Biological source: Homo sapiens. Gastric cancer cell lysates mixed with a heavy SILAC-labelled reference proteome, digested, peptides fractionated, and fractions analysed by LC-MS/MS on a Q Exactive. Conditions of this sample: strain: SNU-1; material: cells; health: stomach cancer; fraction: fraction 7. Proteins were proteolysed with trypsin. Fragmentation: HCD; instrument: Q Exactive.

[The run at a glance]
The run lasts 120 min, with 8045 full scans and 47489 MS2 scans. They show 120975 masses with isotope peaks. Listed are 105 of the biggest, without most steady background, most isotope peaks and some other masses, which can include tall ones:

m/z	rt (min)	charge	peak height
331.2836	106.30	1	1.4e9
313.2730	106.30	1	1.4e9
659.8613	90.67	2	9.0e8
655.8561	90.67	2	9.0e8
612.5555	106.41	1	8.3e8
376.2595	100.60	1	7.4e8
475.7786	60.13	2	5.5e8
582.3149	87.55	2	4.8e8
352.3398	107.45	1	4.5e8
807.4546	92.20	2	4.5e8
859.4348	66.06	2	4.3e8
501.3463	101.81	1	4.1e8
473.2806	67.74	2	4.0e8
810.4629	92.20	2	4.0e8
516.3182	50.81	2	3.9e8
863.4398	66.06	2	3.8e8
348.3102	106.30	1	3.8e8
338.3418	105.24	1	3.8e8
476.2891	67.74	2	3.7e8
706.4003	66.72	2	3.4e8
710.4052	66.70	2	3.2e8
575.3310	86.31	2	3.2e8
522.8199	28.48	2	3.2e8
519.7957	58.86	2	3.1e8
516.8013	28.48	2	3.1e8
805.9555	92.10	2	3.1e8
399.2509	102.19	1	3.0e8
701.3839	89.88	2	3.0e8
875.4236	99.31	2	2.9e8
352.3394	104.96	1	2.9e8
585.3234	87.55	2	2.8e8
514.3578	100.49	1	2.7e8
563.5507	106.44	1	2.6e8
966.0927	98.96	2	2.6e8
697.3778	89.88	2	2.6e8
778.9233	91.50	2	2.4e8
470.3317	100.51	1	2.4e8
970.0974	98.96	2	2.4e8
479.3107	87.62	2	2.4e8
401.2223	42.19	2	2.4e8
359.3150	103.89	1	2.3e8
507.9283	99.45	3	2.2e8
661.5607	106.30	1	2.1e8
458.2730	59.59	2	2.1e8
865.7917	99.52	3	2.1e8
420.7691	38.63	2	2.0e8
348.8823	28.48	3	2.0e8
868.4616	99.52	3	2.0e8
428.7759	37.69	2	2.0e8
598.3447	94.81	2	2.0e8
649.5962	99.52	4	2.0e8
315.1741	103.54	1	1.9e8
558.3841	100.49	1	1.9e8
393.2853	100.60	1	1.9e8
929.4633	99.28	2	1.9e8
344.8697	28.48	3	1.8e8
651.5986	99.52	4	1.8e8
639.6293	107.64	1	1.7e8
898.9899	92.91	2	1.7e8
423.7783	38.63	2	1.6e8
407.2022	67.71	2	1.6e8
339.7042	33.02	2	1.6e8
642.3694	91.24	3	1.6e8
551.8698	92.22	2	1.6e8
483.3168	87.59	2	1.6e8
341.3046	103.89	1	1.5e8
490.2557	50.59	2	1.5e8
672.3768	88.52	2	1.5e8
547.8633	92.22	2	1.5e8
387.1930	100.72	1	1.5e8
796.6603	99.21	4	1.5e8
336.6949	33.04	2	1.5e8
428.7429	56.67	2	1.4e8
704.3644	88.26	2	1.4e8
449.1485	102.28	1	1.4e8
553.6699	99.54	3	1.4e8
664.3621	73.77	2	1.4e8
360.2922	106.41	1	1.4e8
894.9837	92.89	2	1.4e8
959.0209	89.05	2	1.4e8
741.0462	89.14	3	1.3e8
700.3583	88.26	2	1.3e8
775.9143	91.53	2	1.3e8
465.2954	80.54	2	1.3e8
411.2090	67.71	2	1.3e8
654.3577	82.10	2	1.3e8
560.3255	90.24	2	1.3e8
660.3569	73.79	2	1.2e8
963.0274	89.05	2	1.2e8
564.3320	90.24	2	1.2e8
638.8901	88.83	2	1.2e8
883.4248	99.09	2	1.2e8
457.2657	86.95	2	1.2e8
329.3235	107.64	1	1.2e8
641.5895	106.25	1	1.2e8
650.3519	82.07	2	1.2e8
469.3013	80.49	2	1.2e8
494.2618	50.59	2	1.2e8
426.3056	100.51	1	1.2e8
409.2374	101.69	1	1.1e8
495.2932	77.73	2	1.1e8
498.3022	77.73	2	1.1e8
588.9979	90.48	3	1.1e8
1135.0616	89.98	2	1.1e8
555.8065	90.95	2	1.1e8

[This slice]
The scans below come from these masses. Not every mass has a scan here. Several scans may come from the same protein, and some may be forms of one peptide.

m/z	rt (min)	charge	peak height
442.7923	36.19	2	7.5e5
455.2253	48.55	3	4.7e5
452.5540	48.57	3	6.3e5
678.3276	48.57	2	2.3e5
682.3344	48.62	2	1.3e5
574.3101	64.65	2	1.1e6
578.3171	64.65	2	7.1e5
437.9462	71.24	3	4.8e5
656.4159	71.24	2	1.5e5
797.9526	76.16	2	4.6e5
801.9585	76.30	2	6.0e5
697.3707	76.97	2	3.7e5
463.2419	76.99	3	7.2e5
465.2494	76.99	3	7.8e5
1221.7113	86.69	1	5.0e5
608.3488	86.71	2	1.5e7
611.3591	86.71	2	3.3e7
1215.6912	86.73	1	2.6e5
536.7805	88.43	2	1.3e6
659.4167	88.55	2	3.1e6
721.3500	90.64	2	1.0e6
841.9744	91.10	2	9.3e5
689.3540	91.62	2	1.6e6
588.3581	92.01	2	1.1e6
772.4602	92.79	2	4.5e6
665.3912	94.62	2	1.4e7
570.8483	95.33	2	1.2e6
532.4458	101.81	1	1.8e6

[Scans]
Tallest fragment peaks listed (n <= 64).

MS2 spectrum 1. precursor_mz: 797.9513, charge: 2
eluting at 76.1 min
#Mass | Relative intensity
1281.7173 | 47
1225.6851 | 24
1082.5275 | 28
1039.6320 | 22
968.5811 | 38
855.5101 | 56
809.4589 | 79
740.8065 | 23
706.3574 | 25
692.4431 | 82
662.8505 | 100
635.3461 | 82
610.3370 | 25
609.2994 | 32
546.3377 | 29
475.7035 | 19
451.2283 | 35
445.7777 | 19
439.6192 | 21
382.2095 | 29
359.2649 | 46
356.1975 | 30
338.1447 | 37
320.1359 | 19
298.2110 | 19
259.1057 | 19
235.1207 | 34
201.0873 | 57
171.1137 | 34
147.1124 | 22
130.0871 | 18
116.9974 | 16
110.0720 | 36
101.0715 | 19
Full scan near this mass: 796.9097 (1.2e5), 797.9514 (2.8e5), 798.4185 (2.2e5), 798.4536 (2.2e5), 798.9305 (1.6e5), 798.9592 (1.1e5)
Peptide: EALGGQALYPHVLVK, firm
Source protein: Heterogeneous nuclear ribonucleoprotein U-like protein 1 (HNRNPUL1, Q9BUJ2)
Labelled peaks: 101.0715: immonium Q | 110.0720: immonium H | 130.0871: y(1)-NH3 | 147.1124: y(1) | 201.0873: b(2) | 359.2649: y(3) | 546.3377: int PHVLV | 609.2994: b(7)-H2O | 692.4431: y(6) | 855.5101: y(7) | 968.5811: y(8) | 1039.6320: y(9) | 1281.7173: y(12)

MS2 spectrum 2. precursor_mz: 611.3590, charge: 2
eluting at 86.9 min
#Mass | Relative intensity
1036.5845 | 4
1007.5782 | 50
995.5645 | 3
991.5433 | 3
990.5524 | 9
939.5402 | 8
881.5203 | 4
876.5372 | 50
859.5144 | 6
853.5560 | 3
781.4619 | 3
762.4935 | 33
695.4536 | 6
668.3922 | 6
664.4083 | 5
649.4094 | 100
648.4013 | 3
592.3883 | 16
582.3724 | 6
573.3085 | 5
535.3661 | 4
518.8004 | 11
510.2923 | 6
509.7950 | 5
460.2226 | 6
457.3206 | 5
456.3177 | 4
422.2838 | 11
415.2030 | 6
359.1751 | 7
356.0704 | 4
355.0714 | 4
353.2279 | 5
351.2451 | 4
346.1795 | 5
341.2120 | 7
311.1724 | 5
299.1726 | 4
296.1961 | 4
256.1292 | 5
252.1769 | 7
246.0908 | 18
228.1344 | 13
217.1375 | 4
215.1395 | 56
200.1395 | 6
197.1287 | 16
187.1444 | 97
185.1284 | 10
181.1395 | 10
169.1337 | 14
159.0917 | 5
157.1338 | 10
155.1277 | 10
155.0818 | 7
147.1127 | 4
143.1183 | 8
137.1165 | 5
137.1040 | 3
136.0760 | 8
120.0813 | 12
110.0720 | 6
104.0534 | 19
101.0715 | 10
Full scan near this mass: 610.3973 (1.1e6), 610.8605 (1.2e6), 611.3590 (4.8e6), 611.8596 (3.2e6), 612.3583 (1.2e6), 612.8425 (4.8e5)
Peptide: TLMNLGGLAVAR(+6), firm
Source protein: Transgelin-2 (TAGLN2, P37802)
Labelled peaks: 104.0534: immonium M | 157.1338: int LA-CO | 181.1395: y(1) | 185.1284: int LA | 187.1444: a(2) | 197.1287: b(2)-H2O | 200.1395: int NL-CO | 215.1395: b(2) | 228.1344: int NL | 246.0908: int MN | 252.1769: y(2) | 299.1726: int GGLA | 346.1795: b(3) | 351.2451: y(3) | 359.1751: int LMN | 422.2838: y(4) | 460.2226: b(4) | 535.3661: y(5) | 573.3085: b(5) | 592.3883: y(6) | 649.4094: y(7) | 762.4935: y(8) | 859.5144: y(9)-NH3 | 876.5372: y(9) | 990.5524: y(10)-NH3 | 1007.5782: y(10)

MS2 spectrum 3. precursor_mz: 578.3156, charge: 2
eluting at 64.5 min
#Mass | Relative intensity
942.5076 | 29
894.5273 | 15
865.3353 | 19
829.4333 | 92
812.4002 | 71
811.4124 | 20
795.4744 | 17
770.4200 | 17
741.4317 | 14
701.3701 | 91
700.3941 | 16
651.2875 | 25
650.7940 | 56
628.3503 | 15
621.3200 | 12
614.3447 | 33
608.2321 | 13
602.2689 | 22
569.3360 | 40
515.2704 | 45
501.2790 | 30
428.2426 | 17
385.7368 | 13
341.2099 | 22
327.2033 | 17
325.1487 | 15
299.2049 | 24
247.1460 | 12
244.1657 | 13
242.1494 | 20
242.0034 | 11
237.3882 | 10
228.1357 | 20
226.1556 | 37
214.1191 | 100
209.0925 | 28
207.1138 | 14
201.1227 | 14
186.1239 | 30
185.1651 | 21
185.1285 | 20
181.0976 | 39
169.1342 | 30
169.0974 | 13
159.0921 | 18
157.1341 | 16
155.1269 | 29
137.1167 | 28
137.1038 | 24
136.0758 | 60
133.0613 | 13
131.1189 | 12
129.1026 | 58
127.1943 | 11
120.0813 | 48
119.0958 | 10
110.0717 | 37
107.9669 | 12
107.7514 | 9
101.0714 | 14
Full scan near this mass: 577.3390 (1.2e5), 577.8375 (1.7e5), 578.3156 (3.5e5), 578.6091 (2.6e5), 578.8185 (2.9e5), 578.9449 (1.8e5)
Peptide: GGVIQSVSSWK(+8), firm
Source protein: Protein ARK2N (ARK2N, Q96B23)
Labelled peaks: 101.0714: immonium Q | 137.1167: y(1)-H2O | 155.1269: y(1) | 159.0921: immonium W | 186.1239: a(3) | 214.1191: b(3) | 327.2033: b(4) | 341.2099: y(2) | 428.2426: y(3) | 515.2704: y(4) | 614.3447: y(5) | 701.3701: y(6) | 811.4124: y(7)-H2O | 812.4002: y(7)-NH3 | 829.4333: y(7) | 942.5076: y(8)

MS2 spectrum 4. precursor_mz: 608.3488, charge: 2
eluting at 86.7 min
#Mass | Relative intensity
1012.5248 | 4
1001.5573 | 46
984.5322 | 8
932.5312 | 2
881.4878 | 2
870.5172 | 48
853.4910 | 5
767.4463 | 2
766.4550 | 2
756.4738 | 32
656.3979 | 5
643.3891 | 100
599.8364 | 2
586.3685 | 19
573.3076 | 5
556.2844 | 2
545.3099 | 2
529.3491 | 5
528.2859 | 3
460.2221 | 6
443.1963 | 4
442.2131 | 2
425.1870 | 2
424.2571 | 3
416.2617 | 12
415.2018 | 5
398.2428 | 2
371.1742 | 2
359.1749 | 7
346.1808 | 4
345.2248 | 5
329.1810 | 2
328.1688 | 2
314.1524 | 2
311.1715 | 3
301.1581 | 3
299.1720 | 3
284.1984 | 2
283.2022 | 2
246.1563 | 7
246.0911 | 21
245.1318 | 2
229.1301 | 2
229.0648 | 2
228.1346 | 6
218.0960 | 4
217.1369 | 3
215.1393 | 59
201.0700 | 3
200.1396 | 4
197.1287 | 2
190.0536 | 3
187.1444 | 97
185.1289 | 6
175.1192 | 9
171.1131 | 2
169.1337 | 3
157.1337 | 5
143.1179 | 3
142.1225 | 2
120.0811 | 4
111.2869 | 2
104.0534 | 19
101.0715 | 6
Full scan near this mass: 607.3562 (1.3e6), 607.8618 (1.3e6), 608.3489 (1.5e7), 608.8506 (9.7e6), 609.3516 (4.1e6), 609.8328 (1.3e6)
Compared with scan 2, this peptide measures about 6.02 Da lighter. The peaks in common include scan 2's b(2), b(3), b(4) and b(5). Shifted by that mass: that scan's y(1) to 175.1192, y(2) to 246.1563, y(3) to 345.2248, y(4) to 416.2617, y(5) to 529.3491.
Peptide: TLMNLGGLAVAR, firm
Source protein: Transgelin-2 (TAGLN2, P37802)
Labelled peaks: 104.0534: immonium M | 143.1179: int LG-CO | 157.1337: int LA-CO | 171.1131: int LG | 175.1192: y(1) | 185.1289: int LA | 187.1444: a(2) | 197.1287: b(2)-H2O | 200.1396: int NL-CO | 215.1393: b(2) | 217.1369: int LM-CO | 218.0960: int MN-CO | 228.1346: int NL | 229.1301: y(2)-NH3 | 245.1318: int LM | 246.0911: int MN | 246.1563: y(2) | 284.1984: int LAV | 299.1720: int GGLA | 328.1688: b(3)-H2O | 345.2248: y(3) | 346.1808: b(3) | 359.1749: int LMN | 416.2617: y(4) | 442.2131: b(4)-H2O | 443.1963: b(4)-NH3 | 460.2221: b(4) | 529.3491: y(5) | 545.3099: a(5) | 556.2844: b(5)-NH3 | 573.3076: b(5) | 586.3685: y(6) | 599.8364: parent-NH3²⁺ | 643.3891: y(7) | 756.4738: y(8) | 853.4910: y(9)-NH3 | 870.5172: y(9) | 984.5322: y(10)-NH3 | 1001.5573: y(10)

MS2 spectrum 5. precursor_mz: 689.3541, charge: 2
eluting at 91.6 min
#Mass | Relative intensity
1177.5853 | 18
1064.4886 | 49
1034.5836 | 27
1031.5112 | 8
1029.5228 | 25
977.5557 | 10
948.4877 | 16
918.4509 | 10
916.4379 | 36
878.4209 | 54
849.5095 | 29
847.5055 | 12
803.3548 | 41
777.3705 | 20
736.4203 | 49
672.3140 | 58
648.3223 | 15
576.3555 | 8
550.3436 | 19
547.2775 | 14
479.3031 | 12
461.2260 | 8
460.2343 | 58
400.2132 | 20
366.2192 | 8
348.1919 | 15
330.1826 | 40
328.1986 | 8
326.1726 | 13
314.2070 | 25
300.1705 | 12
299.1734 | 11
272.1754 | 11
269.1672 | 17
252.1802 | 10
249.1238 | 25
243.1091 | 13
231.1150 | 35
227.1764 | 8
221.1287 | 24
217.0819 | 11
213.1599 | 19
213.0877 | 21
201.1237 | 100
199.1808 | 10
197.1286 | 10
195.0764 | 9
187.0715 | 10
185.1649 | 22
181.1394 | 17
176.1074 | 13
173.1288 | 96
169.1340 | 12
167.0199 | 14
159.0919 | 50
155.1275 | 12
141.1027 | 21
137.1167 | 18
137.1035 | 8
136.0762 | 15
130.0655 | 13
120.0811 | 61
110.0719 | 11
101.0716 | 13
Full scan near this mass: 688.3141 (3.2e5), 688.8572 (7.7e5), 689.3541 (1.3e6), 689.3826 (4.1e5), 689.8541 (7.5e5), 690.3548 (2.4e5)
Peptide: SLLWTETFMNK(+8), firm
Source protein: Integrin alpha-V (ITGAV, P06756)
Labelled peaks: 120.0811: immonium F | 137.1167: y(1)-H2O | 155.1275: y(1) | 159.0919: immonium W | 173.1288: a(2) | 201.1237: b(2) | 269.1672: y(2) | 314.2070: b(3) | 400.2132: y(3) | 547.2775: y(4) | 648.3223: y(5) | 777.3705: y(6) | 878.4209: y(7) | 1064.4886: y(8) | 1177.5853: y(9)

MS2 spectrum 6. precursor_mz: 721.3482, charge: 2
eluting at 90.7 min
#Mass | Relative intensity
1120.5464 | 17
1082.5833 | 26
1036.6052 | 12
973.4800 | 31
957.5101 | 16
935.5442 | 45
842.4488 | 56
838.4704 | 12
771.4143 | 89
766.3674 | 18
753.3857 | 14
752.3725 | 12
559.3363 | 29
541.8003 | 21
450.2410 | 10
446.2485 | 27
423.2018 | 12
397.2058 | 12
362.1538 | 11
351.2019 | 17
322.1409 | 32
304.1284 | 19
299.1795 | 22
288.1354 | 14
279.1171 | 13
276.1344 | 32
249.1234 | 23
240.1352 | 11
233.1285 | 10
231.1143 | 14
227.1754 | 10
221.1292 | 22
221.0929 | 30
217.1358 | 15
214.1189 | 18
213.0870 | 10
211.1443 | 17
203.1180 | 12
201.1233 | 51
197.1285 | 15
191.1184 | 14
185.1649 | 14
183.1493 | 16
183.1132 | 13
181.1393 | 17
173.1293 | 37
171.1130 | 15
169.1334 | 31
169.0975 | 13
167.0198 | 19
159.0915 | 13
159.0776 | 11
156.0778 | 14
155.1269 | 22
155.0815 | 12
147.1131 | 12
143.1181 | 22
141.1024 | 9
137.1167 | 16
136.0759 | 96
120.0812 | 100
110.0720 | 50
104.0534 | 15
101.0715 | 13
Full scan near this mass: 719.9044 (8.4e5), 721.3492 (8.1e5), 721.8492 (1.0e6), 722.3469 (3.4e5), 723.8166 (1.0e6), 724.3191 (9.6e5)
Peptide: YGTFMAPDLFGSK(+8), firm
Source protein: Cytosolic phospholipase A2 (PLA2G4A, P47712)
Labelled peaks: 104.0534: immonium M | 120.0812: immonium F | 136.0759: immonium Y | 137.1167: y(1)-H2O | 155.1269: y(1) | 221.0929: b(2) | 299.1795: y(3) | 304.1284: b(3)-H2O | 322.1409: b(3) | 397.2058: int APDL | 446.2485: y(4) | 559.3363: y(5) | 771.4143: y(7) | 842.4488: y(8) | 973.4800: y(9) | 1120.5464: y(10)

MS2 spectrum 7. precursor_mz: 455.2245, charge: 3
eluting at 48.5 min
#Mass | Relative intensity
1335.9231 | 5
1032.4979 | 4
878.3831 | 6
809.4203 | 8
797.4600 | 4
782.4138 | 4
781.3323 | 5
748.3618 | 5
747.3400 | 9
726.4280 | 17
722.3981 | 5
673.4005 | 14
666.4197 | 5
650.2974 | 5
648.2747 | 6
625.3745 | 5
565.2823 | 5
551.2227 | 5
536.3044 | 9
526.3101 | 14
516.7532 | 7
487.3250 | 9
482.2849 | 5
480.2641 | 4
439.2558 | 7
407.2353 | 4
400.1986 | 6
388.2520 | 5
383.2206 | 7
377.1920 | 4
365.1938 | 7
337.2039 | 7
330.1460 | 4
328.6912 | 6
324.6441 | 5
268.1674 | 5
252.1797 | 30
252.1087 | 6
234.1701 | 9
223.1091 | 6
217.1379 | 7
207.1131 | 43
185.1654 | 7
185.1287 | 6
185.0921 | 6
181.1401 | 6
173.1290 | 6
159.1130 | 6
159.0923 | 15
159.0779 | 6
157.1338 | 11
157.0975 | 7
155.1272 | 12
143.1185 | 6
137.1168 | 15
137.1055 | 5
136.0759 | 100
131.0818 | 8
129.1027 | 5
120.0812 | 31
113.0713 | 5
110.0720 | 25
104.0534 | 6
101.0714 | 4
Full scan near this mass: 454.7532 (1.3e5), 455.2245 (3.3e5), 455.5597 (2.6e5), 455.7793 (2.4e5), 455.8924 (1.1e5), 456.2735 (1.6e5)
Peptide: YAPSYYHVMPK(+8), good
Source protein: ATPase family AAA domain-containing protein 2 (ATAD2, Q6PL18)
Labelled peaks: 104.0534: immonium M | 110.0720: immonium H | 136.0759: immonium Y | 137.1168: y(1)-H2O | 155.1272: y(1) | 207.1131: a(2) | 234.1701: y(2)-H2O | 252.1797: y(2) | 377.1920: y(9)³⁺ | 383.2206: y(3) | 400.1986: int YHV | 482.2849: y(4) | 516.7532: y(8)²⁺ | 551.2227: int SYYH | 565.2823: y(9)²⁺ | 648.2747: int PSYYH | 747.3400: int PSYYHV | 782.4138: y(6) | 1032.4979: y(8)

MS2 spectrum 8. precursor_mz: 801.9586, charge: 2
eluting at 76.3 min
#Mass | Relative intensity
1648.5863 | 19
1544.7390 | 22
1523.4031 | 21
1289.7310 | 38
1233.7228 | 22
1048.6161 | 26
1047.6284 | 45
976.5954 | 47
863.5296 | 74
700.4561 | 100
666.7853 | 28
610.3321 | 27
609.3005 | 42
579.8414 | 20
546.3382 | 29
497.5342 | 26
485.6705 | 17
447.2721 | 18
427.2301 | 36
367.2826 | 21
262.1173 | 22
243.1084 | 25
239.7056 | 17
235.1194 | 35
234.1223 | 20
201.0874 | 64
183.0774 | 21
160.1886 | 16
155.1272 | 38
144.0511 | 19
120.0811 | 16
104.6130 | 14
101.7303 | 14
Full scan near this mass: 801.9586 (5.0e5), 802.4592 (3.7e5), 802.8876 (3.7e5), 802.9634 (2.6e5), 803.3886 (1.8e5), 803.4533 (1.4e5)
Against scan 1, this peptide measures about 8.01 Da heavier. Shared peaks include that scan's b(2). Shifted by that mass: that scan's y(1) to 155.1272, y(3) to 367.2826, y(6) to 700.4561, y(7) to 863.5296, y(8) to 976.5954.
Peptide: EALGGQALYPHVLVK(+8), firm
Source protein: Heterogeneous nuclear ribonucleoprotein U-like protein 1 (HNRNPUL1, Q9BUJ2)
Labelled peaks: 155.1272: y(1) | 183.0774: b(2)-H2O | 201.0874: b(2) | 235.1194: int PH | 243.1084: int GGQ | 367.2826: y(3) | 447.2721: int PHVL | 546.3382: int PHVLV | 579.8414: y(10)-NH3²⁺ | 609.3005: b(7)-H2O | 700.4561: y(6) | 863.5296: y(7) | 976.5954: y(8) | 1047.6284: y(9) | 1289.7310: y(12)

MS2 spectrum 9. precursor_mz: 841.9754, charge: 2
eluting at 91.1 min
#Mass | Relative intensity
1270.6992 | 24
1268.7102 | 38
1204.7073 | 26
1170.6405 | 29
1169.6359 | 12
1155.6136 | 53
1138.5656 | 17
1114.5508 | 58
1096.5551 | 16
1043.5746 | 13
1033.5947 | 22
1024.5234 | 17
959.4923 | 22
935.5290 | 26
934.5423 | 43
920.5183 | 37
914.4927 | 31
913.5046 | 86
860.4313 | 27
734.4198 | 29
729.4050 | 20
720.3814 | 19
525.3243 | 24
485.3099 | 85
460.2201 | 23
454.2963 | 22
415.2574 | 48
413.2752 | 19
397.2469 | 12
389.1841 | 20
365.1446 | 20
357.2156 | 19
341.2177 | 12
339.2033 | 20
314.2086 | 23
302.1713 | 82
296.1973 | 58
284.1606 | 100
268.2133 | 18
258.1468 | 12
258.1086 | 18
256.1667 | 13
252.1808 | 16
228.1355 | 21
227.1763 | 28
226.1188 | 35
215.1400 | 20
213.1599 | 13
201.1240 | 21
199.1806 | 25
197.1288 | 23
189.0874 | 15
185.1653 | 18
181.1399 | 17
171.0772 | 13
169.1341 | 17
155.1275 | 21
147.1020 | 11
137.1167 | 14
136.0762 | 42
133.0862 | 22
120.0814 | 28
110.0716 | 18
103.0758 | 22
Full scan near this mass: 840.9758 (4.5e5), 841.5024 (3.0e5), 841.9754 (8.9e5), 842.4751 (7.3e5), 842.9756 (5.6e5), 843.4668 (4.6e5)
Peptide: STLLINQPQYAWLK(+8), firm
Source protein: Alpha-aminoadipic semialdehyde dehydrogenase (ALDH7A1, P49419)
Labelled peaks: 136.0762: immonium Y | 137.1167: y(1)-H2O | 155.1275: y(1) | 171.0772: b(2)-H2O | 189.0874: b(2) | 268.2133: y(2) | 284.1606: b(3)-H2O | 302.1713: b(3) | 341.2177: int LIN | 389.1841: int PQY | 397.2469: b(4)-H2O | 415.2574: b(4) | 454.2963: y(3) | 460.2201: int PQYA | 525.3243: y(4) | 913.5046: y(7) | 1024.5234: y(8)-NH3 | 1138.5656: y(9)-NH3 | 1155.6136: y(9) | 1268.7102: y(10)

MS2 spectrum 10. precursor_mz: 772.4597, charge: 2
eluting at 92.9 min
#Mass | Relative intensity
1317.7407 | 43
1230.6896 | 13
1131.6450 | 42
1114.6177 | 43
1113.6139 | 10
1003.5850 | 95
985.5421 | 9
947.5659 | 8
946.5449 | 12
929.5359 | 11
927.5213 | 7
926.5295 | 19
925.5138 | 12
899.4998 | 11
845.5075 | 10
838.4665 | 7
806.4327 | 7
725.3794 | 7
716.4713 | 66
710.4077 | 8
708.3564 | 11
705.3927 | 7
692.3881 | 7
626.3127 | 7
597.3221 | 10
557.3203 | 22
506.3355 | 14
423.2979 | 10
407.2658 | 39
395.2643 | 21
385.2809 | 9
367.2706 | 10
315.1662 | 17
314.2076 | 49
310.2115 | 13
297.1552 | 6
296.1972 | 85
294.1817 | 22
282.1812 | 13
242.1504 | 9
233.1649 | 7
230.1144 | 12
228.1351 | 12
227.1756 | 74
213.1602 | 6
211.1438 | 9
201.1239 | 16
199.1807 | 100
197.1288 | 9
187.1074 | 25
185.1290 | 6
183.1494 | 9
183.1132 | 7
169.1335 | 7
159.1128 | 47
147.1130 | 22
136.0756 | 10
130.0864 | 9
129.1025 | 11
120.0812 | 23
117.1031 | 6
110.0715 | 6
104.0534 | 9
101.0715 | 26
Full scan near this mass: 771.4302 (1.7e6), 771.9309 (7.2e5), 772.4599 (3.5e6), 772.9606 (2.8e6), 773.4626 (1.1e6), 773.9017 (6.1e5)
Peptide: ILSVQGTEPLVLFK, firm
Source protein: Nucleolar protein 11 (NOL11, Q9H8H0)
Labelled peaks: 101.0715: immonium Q | 120.0812: immonium F | 129.1025: y(1)-H2O | 130.0864: y(1)-NH3 | 147.1130: y(1) | 159.1128: int SV-CO | 183.1132: int LS-H2O | 183.1494: int PL-CO | 187.1074: int SV | 199.1807: a(2) | 201.1239: int LS | 211.1438: int PL | 213.1602: int LV | 227.1756: b(2) | 228.1351: int VQ | 294.1817: y(2) | 296.1972: b(3)-H2O | 297.1552: int SVQ-H2O | 310.2115: int PLV | 314.2076: b(3) | 315.1662: int SVQ | 395.2643: b(4)-H2O | 407.2658: y(3) | 423.2979: int PLVL | 506.3355: y(4) | 557.3203: y(10)-H2O²⁺ | 716.4713: y(6) | 845.5075: y(7) | 929.5359: y(8)-NH3 | 1003.5850: y(9) | 1114.6177: y(10)-NH3 | 1131.6450: y(10) | 1317.7407: y(12)

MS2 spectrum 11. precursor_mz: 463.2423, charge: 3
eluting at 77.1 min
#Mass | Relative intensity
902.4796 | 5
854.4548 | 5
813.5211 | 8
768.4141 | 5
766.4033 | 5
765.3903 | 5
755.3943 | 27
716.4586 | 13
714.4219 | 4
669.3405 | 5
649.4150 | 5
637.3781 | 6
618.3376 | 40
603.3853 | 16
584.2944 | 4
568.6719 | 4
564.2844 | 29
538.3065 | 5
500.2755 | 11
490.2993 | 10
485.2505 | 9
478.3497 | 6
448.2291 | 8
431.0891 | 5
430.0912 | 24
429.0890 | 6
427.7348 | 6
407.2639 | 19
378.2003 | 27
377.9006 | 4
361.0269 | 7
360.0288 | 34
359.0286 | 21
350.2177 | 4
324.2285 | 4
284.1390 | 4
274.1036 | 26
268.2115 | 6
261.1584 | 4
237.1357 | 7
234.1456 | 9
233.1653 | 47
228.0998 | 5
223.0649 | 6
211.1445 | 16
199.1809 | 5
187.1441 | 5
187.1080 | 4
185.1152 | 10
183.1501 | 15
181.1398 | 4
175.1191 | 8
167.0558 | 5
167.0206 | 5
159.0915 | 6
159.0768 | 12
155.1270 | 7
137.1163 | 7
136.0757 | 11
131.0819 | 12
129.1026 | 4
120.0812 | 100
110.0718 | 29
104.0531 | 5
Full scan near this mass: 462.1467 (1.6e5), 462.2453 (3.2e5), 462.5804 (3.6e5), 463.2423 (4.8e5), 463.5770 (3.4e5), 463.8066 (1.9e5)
Peptide: FISADVHGIWSR, firm
Source protein: Ubiquitin-like modifier-activating enzyme 6 (UBA6, A0AVT1)
Labelled peaks: 110.0718: immonium H | 120.0812: immonium F | 131.0819: int SA-CO | 159.0768: int SA | 159.0915: immonium W | 175.1191: y(1) | 233.1653: a(2) | 237.1357: int VH | 261.1584: b(2) | 274.1036: int SAD | 378.2003: y(6)²⁺ | 427.7348: y(7)²⁺ | 448.2291: y(3) | 485.2505: y(8)²⁺ | 564.2844: y(10)²⁺ | 618.3376: y(5) | 755.3943: y(6) | 854.4548: y(7)

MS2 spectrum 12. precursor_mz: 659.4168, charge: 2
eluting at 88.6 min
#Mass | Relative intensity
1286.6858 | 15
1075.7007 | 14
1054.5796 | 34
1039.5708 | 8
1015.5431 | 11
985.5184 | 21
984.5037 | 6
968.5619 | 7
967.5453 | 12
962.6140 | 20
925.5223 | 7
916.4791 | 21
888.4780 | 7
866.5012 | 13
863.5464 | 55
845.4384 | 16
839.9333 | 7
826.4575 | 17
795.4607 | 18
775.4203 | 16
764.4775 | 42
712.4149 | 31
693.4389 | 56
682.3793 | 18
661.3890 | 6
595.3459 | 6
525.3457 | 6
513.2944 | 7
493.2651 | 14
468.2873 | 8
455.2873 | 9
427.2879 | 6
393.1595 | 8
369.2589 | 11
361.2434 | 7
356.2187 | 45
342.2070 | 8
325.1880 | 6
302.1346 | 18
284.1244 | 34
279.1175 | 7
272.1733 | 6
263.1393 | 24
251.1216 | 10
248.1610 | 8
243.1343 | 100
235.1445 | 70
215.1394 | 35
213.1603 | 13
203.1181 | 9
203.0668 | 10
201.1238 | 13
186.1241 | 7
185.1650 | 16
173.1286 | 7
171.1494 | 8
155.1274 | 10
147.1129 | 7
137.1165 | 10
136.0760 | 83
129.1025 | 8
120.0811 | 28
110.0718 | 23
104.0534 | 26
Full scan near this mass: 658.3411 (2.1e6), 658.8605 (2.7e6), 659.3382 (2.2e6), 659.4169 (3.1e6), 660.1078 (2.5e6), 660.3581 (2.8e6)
Peptide: IELVVAPAGVTLK(+8), firm
Source protein: Inosine-5'-monophosphate dehydrogenase 1 (IMPDH1, P20839)
Labelled peaks: 137.1165: y(1)-H2O | 155.1274: y(1) | 215.1394: a(2) | 243.1343: b(2) | 325.1880: int PAGV | 356.2187: b(3) | 369.2589: y(3) | 455.2873: b(4) | 525.3457: y(5) | 693.4389: y(7) | 764.4775: y(8) | 863.5464: y(9) | 962.6140: y(10) | 1075.7007: y(11)

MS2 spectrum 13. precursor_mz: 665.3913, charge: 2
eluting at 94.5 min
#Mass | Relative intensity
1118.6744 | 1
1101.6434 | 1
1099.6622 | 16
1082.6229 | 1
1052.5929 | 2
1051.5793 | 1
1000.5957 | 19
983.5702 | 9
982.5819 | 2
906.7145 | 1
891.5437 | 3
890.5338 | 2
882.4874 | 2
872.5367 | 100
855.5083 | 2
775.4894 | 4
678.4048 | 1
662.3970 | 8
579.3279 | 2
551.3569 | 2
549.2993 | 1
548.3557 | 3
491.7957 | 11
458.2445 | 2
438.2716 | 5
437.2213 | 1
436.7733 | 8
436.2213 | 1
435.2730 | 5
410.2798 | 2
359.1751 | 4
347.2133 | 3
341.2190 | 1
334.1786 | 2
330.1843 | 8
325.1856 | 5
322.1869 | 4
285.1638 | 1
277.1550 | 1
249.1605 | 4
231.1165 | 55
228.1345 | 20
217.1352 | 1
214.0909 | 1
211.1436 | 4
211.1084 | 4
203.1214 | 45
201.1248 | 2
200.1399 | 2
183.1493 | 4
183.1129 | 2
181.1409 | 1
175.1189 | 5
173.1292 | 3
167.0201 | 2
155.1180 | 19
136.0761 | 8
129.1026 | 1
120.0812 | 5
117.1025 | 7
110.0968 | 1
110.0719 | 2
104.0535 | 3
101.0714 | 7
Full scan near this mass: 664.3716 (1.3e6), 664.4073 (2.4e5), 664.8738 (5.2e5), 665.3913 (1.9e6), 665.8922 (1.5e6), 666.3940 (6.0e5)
Peptide: VMVQPINLIFR, firm
Source protein: Small nuclear ribonucleoprotein E (SNRPE, P62304)
Labelled peaks: 101.0714: immonium Q | 104.0535: immonium M | 120.0812: immonium F | 175.1189: y(1) | 183.1493: int PI-CO | 200.1399: int VQ-CO | 203.1214: a(2) | 211.1436: int PI | 228.1345: int VQ | 231.1165: b(2) | 322.1869: y(2) | 325.1856: int VQP | 330.1843: b(3) | 341.2190: int INL | 359.1751: int MVQ | 435.2730: y(3) | 436.7733: y(7)²⁺ | 438.2716: int VQPI | 458.2445: b(4) | 548.3557: y(4) | 551.3569: int PINLI | 662.3970: y(5) | 775.4894: y(6) | 855.5083: y(7)-NH3 | 872.5367: y(7) | 983.5702: y(8)-NH3 | 1000.5957: y(8) | 1099.6622: y(9)

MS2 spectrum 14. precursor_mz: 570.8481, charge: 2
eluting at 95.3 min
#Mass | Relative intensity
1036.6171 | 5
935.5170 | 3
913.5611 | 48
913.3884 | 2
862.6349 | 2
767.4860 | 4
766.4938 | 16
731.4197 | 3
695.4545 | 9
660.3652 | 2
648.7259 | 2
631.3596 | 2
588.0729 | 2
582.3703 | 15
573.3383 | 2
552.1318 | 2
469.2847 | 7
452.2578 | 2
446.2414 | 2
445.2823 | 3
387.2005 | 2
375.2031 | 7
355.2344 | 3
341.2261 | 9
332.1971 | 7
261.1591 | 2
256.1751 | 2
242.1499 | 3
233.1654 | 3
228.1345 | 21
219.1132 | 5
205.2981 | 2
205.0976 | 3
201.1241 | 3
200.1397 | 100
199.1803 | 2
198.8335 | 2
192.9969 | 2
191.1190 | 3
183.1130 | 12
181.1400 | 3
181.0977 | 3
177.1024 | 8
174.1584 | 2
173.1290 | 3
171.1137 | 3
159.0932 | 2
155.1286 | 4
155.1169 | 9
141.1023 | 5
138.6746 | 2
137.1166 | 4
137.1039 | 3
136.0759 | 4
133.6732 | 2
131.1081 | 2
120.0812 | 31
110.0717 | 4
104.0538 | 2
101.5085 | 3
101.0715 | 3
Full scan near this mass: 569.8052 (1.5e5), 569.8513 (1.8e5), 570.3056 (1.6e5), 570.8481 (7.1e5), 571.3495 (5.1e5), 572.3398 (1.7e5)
Peptide: NIFAILQSVK(+8), firm
Source protein: Parafibromin (CDC73, Q6P1J9)
Labelled peaks: 101.0715: immonium Q | 120.0812: immonium F | 137.1166: y(1)-H2O | 155.1286: y(1) | 191.1190: int FA-CO | 200.1397: a(2) | 219.1132: int FA | 228.1345: b(2) | 233.1654: int IF-CO | 242.1499: int LQ | 261.1591: int IF | 332.1971: int IFA | 341.2261: y(3) | 355.2344: int ILQ | 375.2031: b(3) | 445.2823: int IFAI | 446.2414: b(4) | 452.2578: y(4)-NH3 | 469.2847: y(4) | 582.3703: y(5) | 695.4545: y(6) | 766.4938: y(7) | 913.5611: y(8)

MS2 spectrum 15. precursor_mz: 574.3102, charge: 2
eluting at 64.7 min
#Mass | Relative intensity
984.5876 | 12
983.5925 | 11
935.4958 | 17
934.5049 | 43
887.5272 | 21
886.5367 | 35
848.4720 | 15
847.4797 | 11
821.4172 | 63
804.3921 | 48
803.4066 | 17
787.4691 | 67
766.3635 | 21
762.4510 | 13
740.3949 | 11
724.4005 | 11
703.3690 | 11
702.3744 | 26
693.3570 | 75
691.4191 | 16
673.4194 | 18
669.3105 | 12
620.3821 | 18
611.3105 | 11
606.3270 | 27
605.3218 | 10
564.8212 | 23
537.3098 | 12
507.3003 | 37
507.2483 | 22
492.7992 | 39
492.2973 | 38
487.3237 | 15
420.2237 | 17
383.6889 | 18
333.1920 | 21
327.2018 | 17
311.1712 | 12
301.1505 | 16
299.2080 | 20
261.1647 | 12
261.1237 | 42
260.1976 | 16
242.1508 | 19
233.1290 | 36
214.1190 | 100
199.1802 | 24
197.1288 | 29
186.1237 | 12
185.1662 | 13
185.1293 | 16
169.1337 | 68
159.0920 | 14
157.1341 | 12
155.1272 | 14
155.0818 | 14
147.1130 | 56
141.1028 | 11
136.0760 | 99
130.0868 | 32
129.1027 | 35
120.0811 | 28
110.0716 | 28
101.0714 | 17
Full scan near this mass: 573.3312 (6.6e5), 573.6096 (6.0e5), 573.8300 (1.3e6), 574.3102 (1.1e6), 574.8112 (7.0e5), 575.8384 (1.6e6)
Compared with scan 3, the neutral mass is about 8.01 Da lighter. Recurring here: that scan's b(3) and b(4). Moved by the same mass: scan 3's y(1) to 147.1130, y(2) to 333.1920, y(3) to 420.2237, y(5) to 606.3270, y(6) to 693.3570.
Peptide: GGVIQSVSSWK, firm
Source protein: Protein ARK2N (ARK2N, Q96B23)
Labelled peaks: 101.0714: immonium Q | 129.1027: y(1)-H2O | 130.0868: y(1)-NH3 | 147.1130: y(1) | 159.0920: immonium W | 186.1237: a(3) | 214.1190: b(3) | 299.2080: a(4) | 327.2018: b(4) | 333.1920: y(2) | 420.2237: y(3) | 606.3270: y(5) | 693.3570: y(6) | 803.4066: y(7)-H2O | 804.3921: y(7)-NH3 | 821.4172: y(7) | 934.5049: y(8)
Likely co-fragmented peptide: YPVNSVNILK/2 at m/z 573.83, with 260.1976: y(2) | 261.1237: b(2) | 487.3237: y(4) | 787.4691: y(7) | 886.5367: y(8) | 983.5925: y(9)

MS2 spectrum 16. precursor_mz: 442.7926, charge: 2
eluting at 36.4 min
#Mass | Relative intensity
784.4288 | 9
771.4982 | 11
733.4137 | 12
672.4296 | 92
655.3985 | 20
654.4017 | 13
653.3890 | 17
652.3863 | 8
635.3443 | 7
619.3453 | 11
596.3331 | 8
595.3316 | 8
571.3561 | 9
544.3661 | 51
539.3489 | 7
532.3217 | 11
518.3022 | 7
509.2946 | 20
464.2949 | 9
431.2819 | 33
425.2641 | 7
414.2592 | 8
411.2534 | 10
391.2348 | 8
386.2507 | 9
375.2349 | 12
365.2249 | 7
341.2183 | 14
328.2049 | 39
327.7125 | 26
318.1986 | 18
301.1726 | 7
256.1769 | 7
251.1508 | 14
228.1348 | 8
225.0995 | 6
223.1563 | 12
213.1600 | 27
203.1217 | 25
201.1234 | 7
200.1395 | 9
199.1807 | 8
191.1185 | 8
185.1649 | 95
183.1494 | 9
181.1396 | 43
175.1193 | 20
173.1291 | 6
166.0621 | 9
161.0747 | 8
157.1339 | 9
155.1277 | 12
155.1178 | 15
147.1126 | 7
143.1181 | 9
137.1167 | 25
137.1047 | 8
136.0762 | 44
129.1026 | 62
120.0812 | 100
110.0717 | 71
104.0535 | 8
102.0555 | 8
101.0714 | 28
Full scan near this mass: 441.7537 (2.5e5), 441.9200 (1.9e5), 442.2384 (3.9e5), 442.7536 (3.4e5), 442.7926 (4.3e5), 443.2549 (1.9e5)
Peptide: LVQILHR(+6), firm
Source protein: Rap1 GTPase-GDP dissociation stimulator 1 (RAP1GDS1, P52306)
Labelled peaks: 101.0714: immonium Q | 110.0717: immonium H | 181.1396: y(1) | 185.1649: a(2) | 200.1395: int VQ-CO | 213.1600: b(2) | 223.1563: int LH-CO | 228.1348: int VQ | 251.1508: int LH | 301.1726: y(2)-NH3 | 318.1986: y(2) | 328.2049: y(5)-NH3²⁺ | 341.2183: b(3) | 386.2507: y(6)²⁺ | 414.2592: y(3)-NH3 | 431.2819: y(3) | 544.3661: y(4) | 655.3985: y(5)-NH3 | 672.4296: y(5) | 771.4982: y(6)

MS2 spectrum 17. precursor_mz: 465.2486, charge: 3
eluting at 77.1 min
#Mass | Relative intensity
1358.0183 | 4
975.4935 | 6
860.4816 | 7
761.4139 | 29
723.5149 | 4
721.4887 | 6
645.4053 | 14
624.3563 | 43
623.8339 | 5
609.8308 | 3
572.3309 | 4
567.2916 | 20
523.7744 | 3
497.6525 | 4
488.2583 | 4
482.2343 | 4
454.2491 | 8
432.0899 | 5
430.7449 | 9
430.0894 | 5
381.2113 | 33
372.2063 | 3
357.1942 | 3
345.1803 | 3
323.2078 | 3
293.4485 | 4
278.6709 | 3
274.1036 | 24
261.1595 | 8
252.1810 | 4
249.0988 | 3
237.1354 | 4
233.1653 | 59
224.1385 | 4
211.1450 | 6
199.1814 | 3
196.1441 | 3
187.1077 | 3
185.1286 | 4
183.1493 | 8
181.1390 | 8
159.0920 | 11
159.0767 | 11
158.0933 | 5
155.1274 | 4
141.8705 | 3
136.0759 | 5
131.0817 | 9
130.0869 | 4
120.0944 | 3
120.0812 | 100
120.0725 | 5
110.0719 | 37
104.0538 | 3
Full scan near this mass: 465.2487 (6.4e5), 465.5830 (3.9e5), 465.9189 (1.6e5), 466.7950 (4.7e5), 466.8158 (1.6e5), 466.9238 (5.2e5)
Compared with scan 11, the neutral mass is about 6.02 Da heavier. Shared peaks include scan 11's b(2). Moved by the same mass, divided by the ion's charge: that scan's y(1) to 181.1390, y(3) to 454.2491, y(5) to 624.3563, y(6) to 761.4139, y(6)²⁺ to 381.2113.
Peptide: FISADVHGIWSR(+6), firm
Source protein: Ubiquitin-like modifier-activating enzyme 6 (UBA6, A0AVT1)
Labelled peaks: 110.0719: immonium H | 120.0812: immonium F | 131.0817: int SA-CO | 159.0767: int SA | 159.0920: immonium W | 181.1390: y(1) | 233.1653: a(2) | 237.1354: int VH | 261.1595: b(2) | 274.1036: int SAD | 357.1942: int GIW | 372.2063: y(6)-H2O²⁺ | 381.2113: y(6)²⁺ | 430.7449: y(7)²⁺ | 454.2491: y(3) | 488.2583: y(8)²⁺ | 523.7744: y(9)²⁺ | 567.2916: y(10)²⁺ | 623.8339: y(11)²⁺ | 624.3563: y(5) | 761.4139: y(6) | 860.4816: y(7)

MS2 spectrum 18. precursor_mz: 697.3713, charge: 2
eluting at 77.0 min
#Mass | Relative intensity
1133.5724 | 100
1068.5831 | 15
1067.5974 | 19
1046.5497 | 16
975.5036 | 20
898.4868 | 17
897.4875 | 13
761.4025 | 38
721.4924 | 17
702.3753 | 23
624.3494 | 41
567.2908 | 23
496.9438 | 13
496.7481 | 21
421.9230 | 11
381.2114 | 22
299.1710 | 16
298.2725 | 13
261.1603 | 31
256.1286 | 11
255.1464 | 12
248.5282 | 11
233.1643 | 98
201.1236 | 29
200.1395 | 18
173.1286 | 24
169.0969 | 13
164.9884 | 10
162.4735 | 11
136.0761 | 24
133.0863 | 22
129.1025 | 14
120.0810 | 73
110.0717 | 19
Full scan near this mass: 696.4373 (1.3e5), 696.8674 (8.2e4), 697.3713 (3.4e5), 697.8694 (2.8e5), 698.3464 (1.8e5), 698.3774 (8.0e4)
Same neutral mass as scan 17, at another charge and at about the same time. Recurring here: scan 17's b(2), y(5), y(6), y(6)²⁺ and y(10)²⁺.
Peptide: FISADVHGIWSR(+6), fair
Source protein: Ubiquitin-like modifier-activating enzyme 6 (UBA6, A0AVT1), if the peptide is right
Labelled peaks: 110.0717: immonium H | 120.0810: immonium F | 173.1286: int IS-CO | 201.1236: int IS | 233.1643: a(2) | 261.1603: b(2) | 381.2114: y(6)²⁺ | 567.2908: y(10)²⁺ | 624.3494: y(5) | 761.4025: y(6) | 975.5036: y(8) | 1046.5497: y(9) | 1133.5724: y(10)

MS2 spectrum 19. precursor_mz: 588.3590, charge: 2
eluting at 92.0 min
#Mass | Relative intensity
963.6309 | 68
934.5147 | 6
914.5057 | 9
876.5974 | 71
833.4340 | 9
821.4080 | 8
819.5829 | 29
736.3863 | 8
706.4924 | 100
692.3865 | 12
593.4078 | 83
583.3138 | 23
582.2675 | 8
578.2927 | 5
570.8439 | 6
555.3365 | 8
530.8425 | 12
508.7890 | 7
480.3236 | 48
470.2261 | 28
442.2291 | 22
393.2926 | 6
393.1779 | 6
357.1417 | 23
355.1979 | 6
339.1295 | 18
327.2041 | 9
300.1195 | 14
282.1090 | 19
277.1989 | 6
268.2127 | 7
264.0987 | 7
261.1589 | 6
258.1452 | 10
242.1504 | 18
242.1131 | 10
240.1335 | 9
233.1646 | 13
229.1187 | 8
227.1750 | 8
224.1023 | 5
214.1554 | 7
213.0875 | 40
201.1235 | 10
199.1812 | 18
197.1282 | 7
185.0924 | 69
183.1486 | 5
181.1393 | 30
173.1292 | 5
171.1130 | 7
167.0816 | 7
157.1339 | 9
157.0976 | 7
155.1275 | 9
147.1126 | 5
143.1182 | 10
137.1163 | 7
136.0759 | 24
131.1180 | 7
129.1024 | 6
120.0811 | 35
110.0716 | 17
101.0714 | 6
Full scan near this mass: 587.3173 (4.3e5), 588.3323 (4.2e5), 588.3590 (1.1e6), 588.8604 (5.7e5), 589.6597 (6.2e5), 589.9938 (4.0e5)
Peptide: DPSGLLISVIR(+6), firm
Source protein: Exocyst complex component 4 (EXOC4, Q96A65)
Labelled peaks: 143.1182: int GL-CO | 171.1130: int GL | 173.1292: int IS-CO | 181.1393: y(1) | 185.0924: a(2) | 199.1812: int LL-CO | 201.1235: int IS | 213.0875: b(2) | 224.1023: int PSG-H2O | 227.1750: int LL | 240.1335: int SGL-H2O | 242.1131: int PSG | 258.1452: int SGL | 277.1989: y(2)-NH3 | 282.1090: b(3)-H2O | 300.1195: b(3) | 339.1295: b(4)-H2O | 355.1979: int PSGL | 357.1417: b(4) | 393.2926: y(3) | 442.2291: a(5) | 470.2261: b(5) | 480.3236: y(4) | 530.8425: y(10)²⁺ | 583.3138: b(6) | 593.4078: y(5) | 706.4924: y(6) | 819.5829: y(7) | 876.5974: y(8) | 963.6309: y(9)

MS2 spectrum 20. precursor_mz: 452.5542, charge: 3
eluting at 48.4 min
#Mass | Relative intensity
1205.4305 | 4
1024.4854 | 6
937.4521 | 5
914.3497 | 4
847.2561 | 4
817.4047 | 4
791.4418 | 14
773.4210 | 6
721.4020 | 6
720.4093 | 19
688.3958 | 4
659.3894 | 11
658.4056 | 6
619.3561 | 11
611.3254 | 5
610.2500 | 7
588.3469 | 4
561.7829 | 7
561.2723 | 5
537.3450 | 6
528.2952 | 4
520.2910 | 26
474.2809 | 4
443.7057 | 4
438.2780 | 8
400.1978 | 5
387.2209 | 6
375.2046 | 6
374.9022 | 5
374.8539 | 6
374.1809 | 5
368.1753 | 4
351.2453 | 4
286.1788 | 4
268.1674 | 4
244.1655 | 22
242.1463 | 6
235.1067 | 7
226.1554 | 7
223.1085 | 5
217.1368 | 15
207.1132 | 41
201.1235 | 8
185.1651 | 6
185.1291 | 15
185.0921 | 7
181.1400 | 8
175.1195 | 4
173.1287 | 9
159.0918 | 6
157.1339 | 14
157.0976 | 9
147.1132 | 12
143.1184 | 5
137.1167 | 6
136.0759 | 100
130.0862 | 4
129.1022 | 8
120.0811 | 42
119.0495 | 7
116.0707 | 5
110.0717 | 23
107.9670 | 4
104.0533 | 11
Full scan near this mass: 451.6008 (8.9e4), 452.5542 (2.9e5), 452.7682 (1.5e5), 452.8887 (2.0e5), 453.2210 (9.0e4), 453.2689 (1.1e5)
Compared with scan 7, this peptide measures about 8.01 Da lighter. Moved by the same mass: scan 7's y(1) to 147.1132, y(2) to 244.1655, y(3) to 375.2046, y(4) to 474.2809, y(8) to 1024.4854.
Peptide: YAPSYYHVMPK, firm
Source protein: ATPase family AAA domain-containing protein 2 (ATAD2, Q6PL18)
Labelled peaks: 104.0533: immonium M | 110.0717: immonium H | 129.1022: y(1)-H2O | 130.0862: y(1)-NH3 | 136.0759: immonium Y | 147.1132: y(1) | 207.1132: a(2) | 226.1554: y(2)-H2O | 235.1067: b(2) | 244.1655: y(2) | 368.1753: int HVM | 375.2046: y(3) | 400.1978: int YHV | 474.2809: y(4) | 561.2723: y(9)²⁺ | 611.3254: y(5) | 937.4521: y(7) | 1024.4854: y(8)

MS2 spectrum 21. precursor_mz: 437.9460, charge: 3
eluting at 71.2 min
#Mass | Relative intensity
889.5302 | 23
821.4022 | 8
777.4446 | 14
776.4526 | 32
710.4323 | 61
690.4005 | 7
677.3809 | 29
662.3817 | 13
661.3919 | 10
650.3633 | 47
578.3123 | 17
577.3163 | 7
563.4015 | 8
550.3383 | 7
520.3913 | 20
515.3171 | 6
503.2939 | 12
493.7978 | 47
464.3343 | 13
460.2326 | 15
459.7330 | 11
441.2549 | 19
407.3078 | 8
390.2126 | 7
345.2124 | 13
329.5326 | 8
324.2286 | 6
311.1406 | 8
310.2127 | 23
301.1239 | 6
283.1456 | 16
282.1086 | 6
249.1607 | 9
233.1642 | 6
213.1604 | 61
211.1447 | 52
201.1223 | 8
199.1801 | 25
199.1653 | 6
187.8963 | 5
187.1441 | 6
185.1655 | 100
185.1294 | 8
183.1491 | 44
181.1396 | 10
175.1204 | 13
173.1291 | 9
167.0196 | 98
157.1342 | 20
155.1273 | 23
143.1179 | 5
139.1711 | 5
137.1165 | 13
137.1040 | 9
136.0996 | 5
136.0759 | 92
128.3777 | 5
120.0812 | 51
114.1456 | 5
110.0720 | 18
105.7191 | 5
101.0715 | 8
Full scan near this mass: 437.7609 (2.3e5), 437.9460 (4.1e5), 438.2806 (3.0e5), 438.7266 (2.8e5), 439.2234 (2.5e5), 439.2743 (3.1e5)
Peptide: LVIPLVVHSAQK(+8), firm
Source protein: Telomere-associated protein RIF1 (RIF1, Q5UIP0)
Labelled peaks: 101.0715: immonium Q | 110.0720: immonium H | 137.1165: y(1)-H2O | 155.1273: y(1) | 185.1655: a(2) | 213.1604: b(2) | 310.2127: int VIP | 324.2286: int IPL | 329.5326: y(9)³⁺ | 441.2549: y(4) | 493.7978: y(9)²⁺ | 550.3383: y(10)²⁺ | 578.3123: y(5) | 677.3809: y(6) | 776.4526: y(7) | 889.5302: y(8)

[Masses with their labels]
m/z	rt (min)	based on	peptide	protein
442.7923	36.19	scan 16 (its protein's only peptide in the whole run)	LVQILHR(+6)	RAP1GDS1 (rests on one peptide)
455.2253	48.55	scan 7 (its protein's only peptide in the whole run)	YAPSYYHVMPK(+8)	ATAD2 (rests on one peptide)
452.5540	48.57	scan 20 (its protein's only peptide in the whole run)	YAPSYYHVMPK	ATAD2 (rests on one peptide)
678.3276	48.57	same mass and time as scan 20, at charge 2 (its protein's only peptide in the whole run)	YAPSYYHVMPK	ATAD2 (rests on one peptide)
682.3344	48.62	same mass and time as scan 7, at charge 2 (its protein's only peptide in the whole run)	YAPSYYHVMPK(+8)	ATAD2 (rests on one peptide)
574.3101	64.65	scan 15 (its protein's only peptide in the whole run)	GGVIQSVSSWK	ARK2N (rests on one peptide)
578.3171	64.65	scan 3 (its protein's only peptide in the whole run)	GGVIQSVSSWK(+8)	ARK2N (rests on one peptide)
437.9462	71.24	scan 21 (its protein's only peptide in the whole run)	LVIPLVVHSAQK(+8)	RIF1 (rests on one peptide)
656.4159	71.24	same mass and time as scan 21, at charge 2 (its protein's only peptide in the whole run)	LVIPLVVHSAQK(+8)	RIF1 (rests on one peptide)
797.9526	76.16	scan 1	EALGGQALYPHVLVK	HNRNPUL1
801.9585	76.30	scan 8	EALGGQALYPHVLVK(+8)	HNRNPUL1
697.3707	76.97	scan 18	FISADVHGIWSR(+6) (uncertain)	UBA6, if the peptide is right
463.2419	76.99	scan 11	FISADVHGIWSR	UBA6
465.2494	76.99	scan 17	FISADVHGIWSR(+6)	UBA6
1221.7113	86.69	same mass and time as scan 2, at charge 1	TLMNLGGLAVAR(+6)	TAGLN2
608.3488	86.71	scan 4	TLMNLGGLAVAR	TAGLN2
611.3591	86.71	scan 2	TLMNLGGLAVAR(+6)	TAGLN2
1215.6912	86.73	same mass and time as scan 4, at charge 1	TLMNLGGLAVAR	TAGLN2
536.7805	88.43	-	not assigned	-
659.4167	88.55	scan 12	IELVVAPAGVTLK(+8)	IMPDH1
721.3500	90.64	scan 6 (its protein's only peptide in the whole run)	YGTFMAPDLFGSK(+8)	PLA2G4A (rests on one peptide)
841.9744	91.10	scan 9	STLLINQPQYAWLK(+8)	ALDH7A1
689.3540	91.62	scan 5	SLLWTETFMNK(+8)	ITGAV
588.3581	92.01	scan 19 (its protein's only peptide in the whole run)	DPSGLLISVIR(+6)	EXOC4 (rests on one peptide)
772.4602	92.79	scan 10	ILSVQGTEPLVLFK	NOL11
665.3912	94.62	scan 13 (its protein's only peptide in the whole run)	VMVQPINLIFR	SNRPE (rests on one peptide)
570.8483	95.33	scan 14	NIFAILQSVK(+8)	CDC73
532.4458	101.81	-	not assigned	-